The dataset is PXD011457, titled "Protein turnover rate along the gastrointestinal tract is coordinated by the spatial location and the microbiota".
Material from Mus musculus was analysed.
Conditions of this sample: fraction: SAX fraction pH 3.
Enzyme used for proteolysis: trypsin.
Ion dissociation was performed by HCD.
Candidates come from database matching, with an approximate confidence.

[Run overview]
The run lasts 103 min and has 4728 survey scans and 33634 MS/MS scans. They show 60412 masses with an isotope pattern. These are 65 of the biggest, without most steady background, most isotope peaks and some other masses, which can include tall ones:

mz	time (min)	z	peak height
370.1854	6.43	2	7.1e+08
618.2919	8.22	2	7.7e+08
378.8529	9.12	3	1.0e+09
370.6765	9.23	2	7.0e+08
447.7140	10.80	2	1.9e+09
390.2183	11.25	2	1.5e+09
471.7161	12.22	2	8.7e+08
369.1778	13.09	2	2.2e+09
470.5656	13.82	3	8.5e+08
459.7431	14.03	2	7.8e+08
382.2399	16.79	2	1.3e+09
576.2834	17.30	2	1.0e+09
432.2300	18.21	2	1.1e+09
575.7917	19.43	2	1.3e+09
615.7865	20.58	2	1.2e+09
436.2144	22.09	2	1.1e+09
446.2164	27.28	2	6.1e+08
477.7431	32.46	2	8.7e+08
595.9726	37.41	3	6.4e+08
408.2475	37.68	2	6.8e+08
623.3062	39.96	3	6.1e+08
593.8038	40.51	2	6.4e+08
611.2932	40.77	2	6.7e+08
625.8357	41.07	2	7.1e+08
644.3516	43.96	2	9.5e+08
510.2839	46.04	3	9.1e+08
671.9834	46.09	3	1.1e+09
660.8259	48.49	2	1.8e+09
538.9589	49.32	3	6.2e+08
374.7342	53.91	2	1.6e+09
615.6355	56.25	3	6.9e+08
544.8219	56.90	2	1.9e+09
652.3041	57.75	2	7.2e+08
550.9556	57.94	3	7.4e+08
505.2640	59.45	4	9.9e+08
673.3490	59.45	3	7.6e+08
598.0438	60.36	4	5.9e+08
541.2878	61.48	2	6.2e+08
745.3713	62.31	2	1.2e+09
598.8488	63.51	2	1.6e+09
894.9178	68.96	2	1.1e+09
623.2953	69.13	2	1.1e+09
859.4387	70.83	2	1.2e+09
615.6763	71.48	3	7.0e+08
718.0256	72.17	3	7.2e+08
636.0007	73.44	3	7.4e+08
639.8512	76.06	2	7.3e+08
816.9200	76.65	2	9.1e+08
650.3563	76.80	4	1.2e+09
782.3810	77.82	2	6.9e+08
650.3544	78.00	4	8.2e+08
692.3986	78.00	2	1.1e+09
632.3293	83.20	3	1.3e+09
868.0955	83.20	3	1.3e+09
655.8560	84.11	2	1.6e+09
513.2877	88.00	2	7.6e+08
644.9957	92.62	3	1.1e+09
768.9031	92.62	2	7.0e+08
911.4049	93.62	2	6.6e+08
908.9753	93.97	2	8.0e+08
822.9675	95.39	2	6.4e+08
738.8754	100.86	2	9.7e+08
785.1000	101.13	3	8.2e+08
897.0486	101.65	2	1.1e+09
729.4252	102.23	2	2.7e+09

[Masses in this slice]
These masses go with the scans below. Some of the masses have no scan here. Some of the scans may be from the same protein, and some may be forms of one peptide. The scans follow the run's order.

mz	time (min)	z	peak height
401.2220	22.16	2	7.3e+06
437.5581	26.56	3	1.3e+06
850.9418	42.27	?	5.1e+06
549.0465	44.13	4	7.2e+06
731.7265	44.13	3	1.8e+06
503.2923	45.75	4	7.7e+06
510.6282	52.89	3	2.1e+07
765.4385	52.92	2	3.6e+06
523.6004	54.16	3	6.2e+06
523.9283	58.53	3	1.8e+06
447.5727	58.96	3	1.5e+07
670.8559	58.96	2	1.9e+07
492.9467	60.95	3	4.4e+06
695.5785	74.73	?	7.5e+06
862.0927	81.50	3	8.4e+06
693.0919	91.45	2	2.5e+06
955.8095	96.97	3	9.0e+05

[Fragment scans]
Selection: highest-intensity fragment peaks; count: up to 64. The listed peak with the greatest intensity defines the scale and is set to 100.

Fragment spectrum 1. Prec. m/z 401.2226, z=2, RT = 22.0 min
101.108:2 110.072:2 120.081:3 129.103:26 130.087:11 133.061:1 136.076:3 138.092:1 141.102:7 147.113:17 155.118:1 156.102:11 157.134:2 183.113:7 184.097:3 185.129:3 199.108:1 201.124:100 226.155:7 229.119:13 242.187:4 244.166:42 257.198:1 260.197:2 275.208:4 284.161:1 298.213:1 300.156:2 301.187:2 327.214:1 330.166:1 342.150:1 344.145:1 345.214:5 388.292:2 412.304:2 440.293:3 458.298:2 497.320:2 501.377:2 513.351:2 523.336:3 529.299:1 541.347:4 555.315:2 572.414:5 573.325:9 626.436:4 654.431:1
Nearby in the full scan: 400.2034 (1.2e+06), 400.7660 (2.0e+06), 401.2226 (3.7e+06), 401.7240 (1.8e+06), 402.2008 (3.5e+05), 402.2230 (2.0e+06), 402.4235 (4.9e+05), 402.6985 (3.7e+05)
What each peak is: 101.11 immonium K, 129.10 y1-18, 130.09 y1-17, 147.11 y1, 199.11 TP internal, 201.12 a2, 226.16 y2-18, 229.12 b2, 244.17 y2, 330.17 DLT internal, 344.15 b3, 345.21 y3, 458.30 y4, 555.32 y5-18, 573.33 y5
Likeliest peptide: DIDLTPK
Probability correct: 99%
Protein: Cytochrome P450 2B10 (Cyp2b10, P12791) (or a close relative)

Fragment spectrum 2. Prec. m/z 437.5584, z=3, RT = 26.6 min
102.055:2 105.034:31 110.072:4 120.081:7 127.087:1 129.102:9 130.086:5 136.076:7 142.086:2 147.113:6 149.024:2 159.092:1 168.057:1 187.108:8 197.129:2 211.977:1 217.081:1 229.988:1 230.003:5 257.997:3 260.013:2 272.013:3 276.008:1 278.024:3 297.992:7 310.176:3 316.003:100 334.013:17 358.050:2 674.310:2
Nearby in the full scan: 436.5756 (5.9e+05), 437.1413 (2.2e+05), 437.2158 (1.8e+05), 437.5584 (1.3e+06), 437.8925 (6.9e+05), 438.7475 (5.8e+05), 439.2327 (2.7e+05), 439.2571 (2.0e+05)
What each peak is: 102.06 immonium E, 129.10 y1-18, 130.09 y1-17, 136.08 immonium Y, 147.11 y1, 187.11 a2, 310.18 y2
Likeliest peptide: DVDRSVSEIYK
Probability correct: 60%
Protein: Probable JmjC domain-containing histone demethylation protein 2C (Jmjd1c, Q69ZK6), if the peptide is right

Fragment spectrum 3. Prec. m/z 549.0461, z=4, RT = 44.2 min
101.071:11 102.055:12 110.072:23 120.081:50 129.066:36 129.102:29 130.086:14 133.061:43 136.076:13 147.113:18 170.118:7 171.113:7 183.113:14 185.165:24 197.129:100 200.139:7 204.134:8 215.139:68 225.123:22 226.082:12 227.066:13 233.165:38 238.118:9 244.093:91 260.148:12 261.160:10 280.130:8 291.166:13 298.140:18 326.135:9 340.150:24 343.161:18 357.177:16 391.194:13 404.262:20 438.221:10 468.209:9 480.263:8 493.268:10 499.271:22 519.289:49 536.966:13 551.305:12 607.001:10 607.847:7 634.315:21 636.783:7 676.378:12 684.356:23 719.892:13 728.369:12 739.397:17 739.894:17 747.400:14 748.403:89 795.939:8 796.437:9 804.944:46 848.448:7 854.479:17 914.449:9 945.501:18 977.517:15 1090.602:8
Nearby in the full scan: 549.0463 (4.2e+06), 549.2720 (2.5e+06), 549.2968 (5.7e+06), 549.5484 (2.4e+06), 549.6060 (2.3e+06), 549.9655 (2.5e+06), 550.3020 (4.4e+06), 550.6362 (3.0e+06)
What each peak is: 101.07 immonium Q, 102.06 a1, 110.07 immonium H, 129.10 y1-18, 130.09 y1-17, 147.11 y1, 171.11 IG internal, 215.14 a2, 225.12 b2-18, 244.09 DQ internal, 260.15 y4^2, 340.15 b3-18, 343.16 DQV internal, 357.18 IDQ internal, 404.26 y3, 438.22 GSHR internal, 468.21 b4-18, 480.26 y12^3, 499.27 y13^3, 519.29 y4, 536.97 y14^3, 607.85 y10^2, 634.32 y5, 676.38 y11^2, 719.89 y12^2, 739.40 y13-18^2, 739.89 y13-17^2, 747.40 y6, 748.40 y13^2, 795.94 y14-18^2, 796.44 y14-17^2, 804.94 y14^2, 848.45 y7, 854.48 y15^2, 945.50 y8
Likeliest peptide: EIDQVIGSHRLPTLDDRTK
Probability correct: 99%
Protein: Cytochrome P450 2B10 (Cyp2b10, P12791) (or a close relative)

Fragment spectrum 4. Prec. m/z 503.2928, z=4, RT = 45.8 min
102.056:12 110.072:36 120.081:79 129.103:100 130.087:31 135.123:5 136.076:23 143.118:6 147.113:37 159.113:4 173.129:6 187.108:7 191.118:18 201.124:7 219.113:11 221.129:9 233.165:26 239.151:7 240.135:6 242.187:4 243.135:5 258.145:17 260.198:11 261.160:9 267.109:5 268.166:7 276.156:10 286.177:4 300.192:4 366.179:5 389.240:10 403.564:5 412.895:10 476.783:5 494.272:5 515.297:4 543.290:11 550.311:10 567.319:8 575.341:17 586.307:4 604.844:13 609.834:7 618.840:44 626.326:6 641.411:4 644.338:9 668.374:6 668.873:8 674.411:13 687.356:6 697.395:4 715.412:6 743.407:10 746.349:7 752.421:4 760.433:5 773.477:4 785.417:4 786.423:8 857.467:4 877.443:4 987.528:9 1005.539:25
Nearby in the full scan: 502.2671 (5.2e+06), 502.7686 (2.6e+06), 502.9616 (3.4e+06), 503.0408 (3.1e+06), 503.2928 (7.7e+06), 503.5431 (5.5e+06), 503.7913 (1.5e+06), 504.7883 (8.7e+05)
What each peak is: 102.06 immonium E, 110.07 immonium H, 129.10 y1-18, 130.09 y1-17, 147.11 y1, 239.15 b2-17, 258.15 y2-18, 268.17 VVS-18 internal, 276.16 y2, 286.18 VVS internal, 300.19 SVL internal, 366.18 VEH internal, 389.24 y3, 412.90 b11^3, 476.78 b9-18^2, 494.27 KVEH internal, 515.30 a5, 543.29 b5, 550.31 b10^2, 575.34 y5, 609.83 b11-18^2, 618.84 b11^2, 626.33 b6-18, 644.34 b6, 668.37 b12^2, 668.87 b12^2 13C, 674.41 y6, 715.41 a7, 743.41 b7, 752.42 b14-18^2, 773.48 y7
Likeliest peptide: VRTGETVKVEHVVSVLEK isolated at M+1
Probability correct: 99%
Protein: UDP-glucose:glycoprotein glucosyltransferase 1 (Uggt1, Q6P5E4)

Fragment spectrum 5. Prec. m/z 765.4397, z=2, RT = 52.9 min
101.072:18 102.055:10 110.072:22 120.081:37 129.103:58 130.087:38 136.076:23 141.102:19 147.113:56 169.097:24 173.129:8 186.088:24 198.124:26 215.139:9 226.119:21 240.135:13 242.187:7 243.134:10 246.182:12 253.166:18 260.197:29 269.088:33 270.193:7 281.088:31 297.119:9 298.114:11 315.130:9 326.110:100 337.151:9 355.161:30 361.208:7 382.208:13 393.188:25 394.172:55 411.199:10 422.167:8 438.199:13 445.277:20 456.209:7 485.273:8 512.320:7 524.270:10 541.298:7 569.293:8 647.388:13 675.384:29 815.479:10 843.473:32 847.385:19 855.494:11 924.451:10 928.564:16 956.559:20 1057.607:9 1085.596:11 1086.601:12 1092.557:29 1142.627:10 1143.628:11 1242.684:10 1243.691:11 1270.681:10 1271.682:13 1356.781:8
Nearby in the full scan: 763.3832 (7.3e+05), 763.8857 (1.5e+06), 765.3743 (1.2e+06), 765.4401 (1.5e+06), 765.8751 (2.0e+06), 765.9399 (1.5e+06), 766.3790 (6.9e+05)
What each peak is: 101.07 immonium Q, 102.06 immonium E, 129.10 y1-18, 130.09 y1-17, 136.08 immonium Y, 147.11 y1, 242.19 y2-18, 253.17 b2-17, 260.20 y2, 270.19 b2, 297.12 EGQ-18 internal, 315.13 EGQ internal, 382.21 b3-17, 445.28 y4, 512.32 b4, 647.39 a5, 675.38 b5, 815.48 a7, 843.47 b7, 855.49 y8, 928.56 a8, 956.56 b8, 1057.61 a9, 1085.60 b9, 1086.60 b9 13C, 1142.63 b10, 1143.63 b10 13C, 1242.68 y11-18, 1243.69 y11-18 13C, 1270.68 b11, 1271.68 b11 13C
Likeliest peptide: LRELYPALEGQLK
Probability correct: 99%
Protein: UDP-glucose:glycoprotein glucosyltransferase 1 (Uggt1, Q6P5E4)

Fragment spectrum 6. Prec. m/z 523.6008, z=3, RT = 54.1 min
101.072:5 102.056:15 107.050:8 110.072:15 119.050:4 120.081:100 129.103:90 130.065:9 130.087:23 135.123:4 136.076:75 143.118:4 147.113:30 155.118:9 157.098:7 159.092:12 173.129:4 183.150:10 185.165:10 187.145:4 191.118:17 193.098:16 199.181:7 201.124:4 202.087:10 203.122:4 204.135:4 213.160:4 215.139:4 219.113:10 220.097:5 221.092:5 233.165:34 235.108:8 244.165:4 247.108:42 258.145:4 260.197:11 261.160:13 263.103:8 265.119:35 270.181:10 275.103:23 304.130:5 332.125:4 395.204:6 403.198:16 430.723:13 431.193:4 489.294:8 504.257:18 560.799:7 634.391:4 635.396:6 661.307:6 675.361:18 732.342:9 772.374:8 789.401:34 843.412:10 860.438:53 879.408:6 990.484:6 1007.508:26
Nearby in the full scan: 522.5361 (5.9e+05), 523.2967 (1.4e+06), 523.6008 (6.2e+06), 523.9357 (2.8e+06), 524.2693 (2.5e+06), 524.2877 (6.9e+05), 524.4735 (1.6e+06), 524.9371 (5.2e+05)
What each peak is: 102.06 a1, 120.08 immonium F, 129.10 y1-18, 130.09 y1-17, 136.08 immonium Y, 147.11 y1, 157.10 GV internal, 159.09 immonium W, 185.17 VI-28 internal, 191.12 FA-28 internal, 193.10 YG-28 internal, 213.16 VI internal, 219.11 FA internal, 221.09 YG internal, 233.17 IF-28 internal, 261.16 IF internal, 265.12 a2, 270.18 GVI internal, 275.10 b2-18, 332.13 b3-18, 395.20 y6^2, 430.72 y7^2, 431.19 b4-18, 489.29 y3, 504.26 y8^2, 560.80 y9^2, 675.36 y5, 772.37 y6-17, 789.40 y6, 843.41 y7-17, 860.44 y7, 990.48 y8-17, 1007.51 y8
Likeliest peptide: EYGVIFANGERWK
Probability correct: 99%
Protein: Cytochrome P450 2B10 (Cyp2b10, P12791)

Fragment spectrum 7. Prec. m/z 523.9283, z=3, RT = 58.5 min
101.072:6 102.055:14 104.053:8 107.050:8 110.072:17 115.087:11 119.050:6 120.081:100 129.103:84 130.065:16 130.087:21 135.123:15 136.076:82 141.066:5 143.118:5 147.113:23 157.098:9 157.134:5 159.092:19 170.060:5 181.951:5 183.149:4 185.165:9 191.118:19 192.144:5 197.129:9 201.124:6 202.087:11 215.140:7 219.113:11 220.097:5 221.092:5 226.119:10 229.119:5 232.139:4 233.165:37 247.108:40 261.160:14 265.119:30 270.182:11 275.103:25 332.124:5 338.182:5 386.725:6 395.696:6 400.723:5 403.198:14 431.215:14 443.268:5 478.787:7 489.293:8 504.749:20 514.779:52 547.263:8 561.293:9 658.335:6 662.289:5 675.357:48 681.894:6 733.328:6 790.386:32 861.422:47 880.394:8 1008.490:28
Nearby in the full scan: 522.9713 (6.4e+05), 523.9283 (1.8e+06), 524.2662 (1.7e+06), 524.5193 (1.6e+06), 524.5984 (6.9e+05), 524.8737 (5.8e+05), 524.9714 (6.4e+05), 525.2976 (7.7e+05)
Against scan 6, this peptide measures about 0.98 Da heavier. Recurring here: scan 6's y1, y3 and y5. Shifted by that mass, divided by the ion's charge: scan 6's y6 to 790.39, y6^2 to 395.70, y7 to 861.42, y7^2 to 431.22, y8 to 1008.49.
What each peak is: 102.06 a1, 120.08 immonium F, 129.10 y1-18, 130.09 y1-17, 136.08 immonium Y, 147.11 y1, 157.10 GV internal, 159.09 immonium W, 191.12 FA-28 internal, 219.11 FA internal, 221.09 YG internal, 233.17 IF-28 internal, 261.16 IF internal, 265.12 a2, 270.18 GVI internal, 275.10 b2-18, 332.12 b3-18, 338.18 y5^2, 395.70 y6^2, 431.22 y7^2, 489.29 y3, 504.75 y8^2, 561.29 y9^2, 658.34 y5-17, 675.36 y5, 790.39 y6, 861.42 y7, 1008.49 y8
Likeliest peptide: EYGVIFAN[Deamidated]GERWK
Probability correct: 99%
Protein: Cytochrome P450 2B10 (Cyp2b10, P12791)

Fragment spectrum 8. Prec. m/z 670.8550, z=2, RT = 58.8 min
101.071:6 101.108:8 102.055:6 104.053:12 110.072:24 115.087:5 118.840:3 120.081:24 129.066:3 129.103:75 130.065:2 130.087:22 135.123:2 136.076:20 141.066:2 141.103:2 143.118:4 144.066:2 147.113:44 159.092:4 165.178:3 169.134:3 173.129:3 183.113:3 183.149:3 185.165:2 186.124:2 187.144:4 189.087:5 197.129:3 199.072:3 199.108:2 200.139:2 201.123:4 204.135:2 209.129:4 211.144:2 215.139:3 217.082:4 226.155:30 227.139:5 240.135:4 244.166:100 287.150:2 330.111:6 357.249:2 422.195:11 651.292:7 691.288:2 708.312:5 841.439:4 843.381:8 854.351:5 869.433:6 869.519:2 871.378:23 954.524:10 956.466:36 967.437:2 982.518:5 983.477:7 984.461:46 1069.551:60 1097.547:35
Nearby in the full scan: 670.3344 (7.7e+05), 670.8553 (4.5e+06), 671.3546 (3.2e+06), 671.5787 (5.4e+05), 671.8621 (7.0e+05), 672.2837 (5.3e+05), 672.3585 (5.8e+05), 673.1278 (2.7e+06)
What each peak is: 101.11 immonium K, 104.05 immonium M, 120.08 immonium F, 129.10 y1-18, 130.09 y1-17, 136.08 immonium Y, 147.11 y1, 183.15 LP-28 internal, 189.09 a2, 199.07 b2-18, 211.14 LP internal, 217.08 b2, 226.16 y2-18, 227.14 y2-17, 244.17 y2, 330.11 b3-18, 357.25 y3, 651.29 b5, 691.29 b6-17, 708.31 b6, 843.38 a7, 854.35 b7-17, 871.38 b7, 956.47 a8, 967.44 b8-17, 984.46 b8, 1069.55 a9, 1097.55 b9
Likeliest peptide: DTMFRGYLLPK
Probability correct: 98%
Protein: a variant or close relative of Cytochrome P450 2B10 (Cyp2b10, P12791)

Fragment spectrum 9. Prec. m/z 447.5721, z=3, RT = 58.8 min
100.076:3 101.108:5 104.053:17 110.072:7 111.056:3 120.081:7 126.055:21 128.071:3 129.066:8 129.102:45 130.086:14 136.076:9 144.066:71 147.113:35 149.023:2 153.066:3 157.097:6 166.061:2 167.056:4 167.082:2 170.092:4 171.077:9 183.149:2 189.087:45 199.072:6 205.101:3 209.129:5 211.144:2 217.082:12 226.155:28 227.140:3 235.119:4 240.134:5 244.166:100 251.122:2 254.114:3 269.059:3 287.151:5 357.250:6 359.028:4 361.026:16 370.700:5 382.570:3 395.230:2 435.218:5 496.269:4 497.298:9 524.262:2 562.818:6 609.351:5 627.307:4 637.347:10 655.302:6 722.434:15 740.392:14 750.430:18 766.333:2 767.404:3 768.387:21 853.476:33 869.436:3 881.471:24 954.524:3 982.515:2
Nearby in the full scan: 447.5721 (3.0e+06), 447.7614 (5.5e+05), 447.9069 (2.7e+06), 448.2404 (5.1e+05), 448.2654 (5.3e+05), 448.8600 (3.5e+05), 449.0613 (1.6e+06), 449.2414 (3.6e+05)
Same neutral mass as scan 8, at another charge and at about the same time. The peaks in common include scan 8's b2, y1, y2 and y3.
What each peak is: 101.11 immonium K, 104.05 immonium M, 120.08 immonium F, 129.10 y1-18, 130.09 y1-17, 136.08 immonium Y, 147.11 y1, 189.09 a2, 199.07 b2-18, 217.08 b2, 226.16 y2-18, 227.14 y2-17, 244.17 y2, 357.25 y3, 435.22 MFR internal, 497.30 y8^2, 524.26 FRGY internal, 562.82 y9^2
Likeliest peptide: DTMFRGYLLPK
Probability correct: 99%
Protein: a variant or close relative of Cytochrome P450 2B10 (Cyp2b10, P12791)

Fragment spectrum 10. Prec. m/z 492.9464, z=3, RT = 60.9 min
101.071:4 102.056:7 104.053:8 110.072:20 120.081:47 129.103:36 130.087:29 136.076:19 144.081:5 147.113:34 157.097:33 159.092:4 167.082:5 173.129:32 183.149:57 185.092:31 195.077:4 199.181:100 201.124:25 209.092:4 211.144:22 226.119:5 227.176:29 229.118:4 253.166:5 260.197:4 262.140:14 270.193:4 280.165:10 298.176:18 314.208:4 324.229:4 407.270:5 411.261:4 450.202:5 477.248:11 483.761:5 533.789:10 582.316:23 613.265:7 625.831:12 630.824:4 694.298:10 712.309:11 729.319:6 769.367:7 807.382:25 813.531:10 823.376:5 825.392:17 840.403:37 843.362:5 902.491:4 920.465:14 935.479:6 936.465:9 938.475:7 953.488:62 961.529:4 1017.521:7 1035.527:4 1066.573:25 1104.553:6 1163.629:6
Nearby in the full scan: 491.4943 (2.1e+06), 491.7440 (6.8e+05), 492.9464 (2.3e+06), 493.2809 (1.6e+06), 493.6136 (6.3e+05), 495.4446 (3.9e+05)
What each peak is: 104.05 immonium M, 129.10 y1-18, 130.09 y1-17, 136.08 immonium Y, 147.11 y1, 157.10 SP-28 internal, 167.08 SP-18 internal, 173.13 LS-28 internal, 183.15 PI-28 internal, 185.09 SP internal, 199.18 a2, 201.12 LS internal, 211.14 PI internal, 227.18 b2, 262.14 y2, 280.17 LSP-18 internal, 298.18 LSP internal, 314.21 b3, 324.23 PIL internal, 411.26 b4, 450.20 y4, 477.25 y8^2, 533.79 y9^2, 582.32 y10^2, 613.27 y5, 625.83 y11^2, 769.37 y6, 823.38 y7-17, 840.40 y7, 935.48 y8-18, 936.47 y8-17, 953.49 y8, 1066.57 y9, 1163.63 y10
Likeliest peptide: LLSPILARYGMDK
Probability correct: 99%
Protein: Deubiquitinating protein VCPIP1 (Vcpip1, Q8CDG3)

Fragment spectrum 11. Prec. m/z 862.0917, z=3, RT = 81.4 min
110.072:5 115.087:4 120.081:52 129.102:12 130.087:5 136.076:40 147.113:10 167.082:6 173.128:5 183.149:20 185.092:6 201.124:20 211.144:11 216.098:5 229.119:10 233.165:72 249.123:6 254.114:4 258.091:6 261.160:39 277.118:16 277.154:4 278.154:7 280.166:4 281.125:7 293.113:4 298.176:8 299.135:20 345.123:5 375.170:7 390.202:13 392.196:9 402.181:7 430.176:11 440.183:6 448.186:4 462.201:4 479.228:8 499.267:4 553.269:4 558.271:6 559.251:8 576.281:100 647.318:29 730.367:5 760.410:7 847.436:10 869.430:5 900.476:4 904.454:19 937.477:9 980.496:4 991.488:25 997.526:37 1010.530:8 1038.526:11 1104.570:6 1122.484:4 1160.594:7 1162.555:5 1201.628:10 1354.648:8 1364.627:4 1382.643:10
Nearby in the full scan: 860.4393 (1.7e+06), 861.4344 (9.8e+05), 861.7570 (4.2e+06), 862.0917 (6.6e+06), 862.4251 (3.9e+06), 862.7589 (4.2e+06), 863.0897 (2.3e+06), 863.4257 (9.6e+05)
What each peak is: 120.08 immonium F, 129.10 y1-18, 130.09 y1-17, 136.08 immonium Y, 147.11 y1, 167.08 SP-18 internal, 173.13 LS-28 internal, 183.15 PL-28 internal, 185.09 SP internal, 201.12 LS internal, 211.14 PL internal, 229.12 LD internal, 233.17 a2, 249.12 FE-28 internal, 258.09 PC[Carbamidomethyl] internal, 261.16 b2, 277.12 FE internal, 277.15 YL internal, 278.15 y2, 280.17 SPL-18 internal, 281.13 PSN-18 internal, 293.11 EY internal, 298.18 SPL internal, 299.14 PSN internal, 345.12 PC[Carbamidomethyl]S internal, 375.17 y3-17, 390.20 b3, 392.20 y3, 430.18 PSNM internal, 440.18 FEY internal, 462.20 y4-17, 479.23 y4, 553.27 b4, 558.27 y5-18, 559.25 y5-17, 576.28 y5, 647.32 y6, 760.41 y7, 847.44 y8, 904.45 y9, 937.48 b7, 991.49 y10, 1010.53 a8, 1038.53 b8, 1104.57 y11, 1201.63 y12, 1354.65 a11, 1364.63 b11-18, 1382.64 b11
Likeliest peptide: IFEYLDRTPC[Carbamidomethyl]SPLSGSLAPSNMK isolated at M+1
Probability correct: 99%
Protein: Antigen peptide transporter 1 (Tap1, P21958)

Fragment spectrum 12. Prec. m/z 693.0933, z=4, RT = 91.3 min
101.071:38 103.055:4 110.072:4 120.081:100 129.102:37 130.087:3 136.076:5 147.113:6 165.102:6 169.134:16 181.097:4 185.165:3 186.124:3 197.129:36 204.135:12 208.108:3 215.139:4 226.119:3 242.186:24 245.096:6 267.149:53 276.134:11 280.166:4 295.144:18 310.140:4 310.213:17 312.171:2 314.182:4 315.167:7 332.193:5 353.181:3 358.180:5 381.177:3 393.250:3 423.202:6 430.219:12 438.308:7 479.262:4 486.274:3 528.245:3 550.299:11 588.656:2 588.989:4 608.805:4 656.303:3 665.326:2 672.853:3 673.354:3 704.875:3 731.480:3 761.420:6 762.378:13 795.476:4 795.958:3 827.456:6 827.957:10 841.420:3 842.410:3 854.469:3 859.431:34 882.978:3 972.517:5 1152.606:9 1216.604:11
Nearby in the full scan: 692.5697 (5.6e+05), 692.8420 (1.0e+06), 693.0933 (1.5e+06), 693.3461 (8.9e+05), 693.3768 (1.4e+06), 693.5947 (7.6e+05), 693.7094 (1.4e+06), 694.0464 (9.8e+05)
What each peak is: no ion series assigned
Likeliest peptide: not identified

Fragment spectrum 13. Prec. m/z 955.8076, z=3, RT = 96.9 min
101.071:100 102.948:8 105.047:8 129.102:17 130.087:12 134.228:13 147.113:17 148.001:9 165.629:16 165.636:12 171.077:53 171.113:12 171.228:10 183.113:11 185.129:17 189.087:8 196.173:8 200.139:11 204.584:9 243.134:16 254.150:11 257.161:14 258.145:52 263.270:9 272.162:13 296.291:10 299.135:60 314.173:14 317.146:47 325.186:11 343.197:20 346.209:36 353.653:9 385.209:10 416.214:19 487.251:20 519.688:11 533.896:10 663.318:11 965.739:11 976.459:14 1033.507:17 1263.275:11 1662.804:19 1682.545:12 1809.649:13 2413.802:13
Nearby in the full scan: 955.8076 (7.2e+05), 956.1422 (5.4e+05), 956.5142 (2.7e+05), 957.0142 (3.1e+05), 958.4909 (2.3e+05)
What each peak is: 101.07 immonium Q, 129.10 y1-18, 130.09 y1-17, 147.11 y1, 171.08 b2-18, 171.11 VA internal, 185.13 AL internal, 189.09 b2, 243.13 LE internal, 254.15 ALS-18 internal, 257.16 y2-18, 258.15 y2-17, 272.16 ALS internal, 299.14 b3-18, 314.17 ALE internal, 317.15 b3, 343.20 ALSA internal, 346.21 y3, 385.21 ALEA internal, 416.21 b4, 487.25 b5, 976.46 y18^2, 1662.80 y15
Likeliest peptide: STQVALEALSAMPTVRSFANEEGEAQK isolated at M+1
Probability correct: 90%
Protein: Antigen peptide transporter 1 (Tap1, P21958)

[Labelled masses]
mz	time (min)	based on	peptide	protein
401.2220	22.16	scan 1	DIDLTPK	Cyp2b10 (or a close relative)
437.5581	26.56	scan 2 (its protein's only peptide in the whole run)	DVDRSVSEIYK (uncertain)	Jmjd1c, if the peptide is right (rests on one peptide)
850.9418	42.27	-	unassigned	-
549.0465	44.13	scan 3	EIDQVIGSHRLPTLDDRTK	Cyp2b10 (or a close relative)
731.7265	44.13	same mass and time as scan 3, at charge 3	EIDQVIGSHRLPTLDDRTK	Cyp2b10 (or a close relative)
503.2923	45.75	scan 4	VRTGETVKVEHVVSVLEK isolated at M+1	Uggt1
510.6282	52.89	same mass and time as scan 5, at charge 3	LRELYPALEGQLK	Uggt1
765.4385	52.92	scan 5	LRELYPALEGQLK	Uggt1
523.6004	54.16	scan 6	EYGVIFANGERWK	Cyp2b10
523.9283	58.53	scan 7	EYGVIFAN[Deamidated]GERWK	Cyp2b10
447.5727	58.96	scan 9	DTMFRGYLLPK	a variant or close relative of Cyp2b10
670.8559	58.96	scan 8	DTMFRGYLLPK	a variant or close relative of Cyp2b10
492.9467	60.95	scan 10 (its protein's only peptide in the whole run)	LLSPILARYGMDK	Vcpip1 (rests on one peptide)
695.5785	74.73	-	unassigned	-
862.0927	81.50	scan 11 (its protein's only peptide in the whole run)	IFEYLDRTPC[Carbamidomethyl]SPLSGSLAPSNMK isolated at M+1	Tap1 (rests on one peptide)
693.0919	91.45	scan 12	unassigned	-
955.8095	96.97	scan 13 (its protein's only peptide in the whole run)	STQVALEALSAMPTVRSFANEEGEAQK isolated at M+1	Tap1 (rests on one peptide)

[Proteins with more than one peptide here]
- Scans 1, 3, 6, 7, 8 and 9: 4 peptides of Cytochrome P450 2B10 (Cyp2b10, P12791) or of its close relatives.
- Scans 4 and 5: 2 peptides of UDP-glucose:glycoprotein glucosyltransferase 1 (Uggt1, Q6P5E4). These scans cover residues 290-302 and 578-595 of its 1551 residues.
- Scans 11 and 13: 2 peptides of Antigen peptide transporter 1 (Tap1, P21958). These scans cover residues 339-365 and 454-476 of its 724 residues.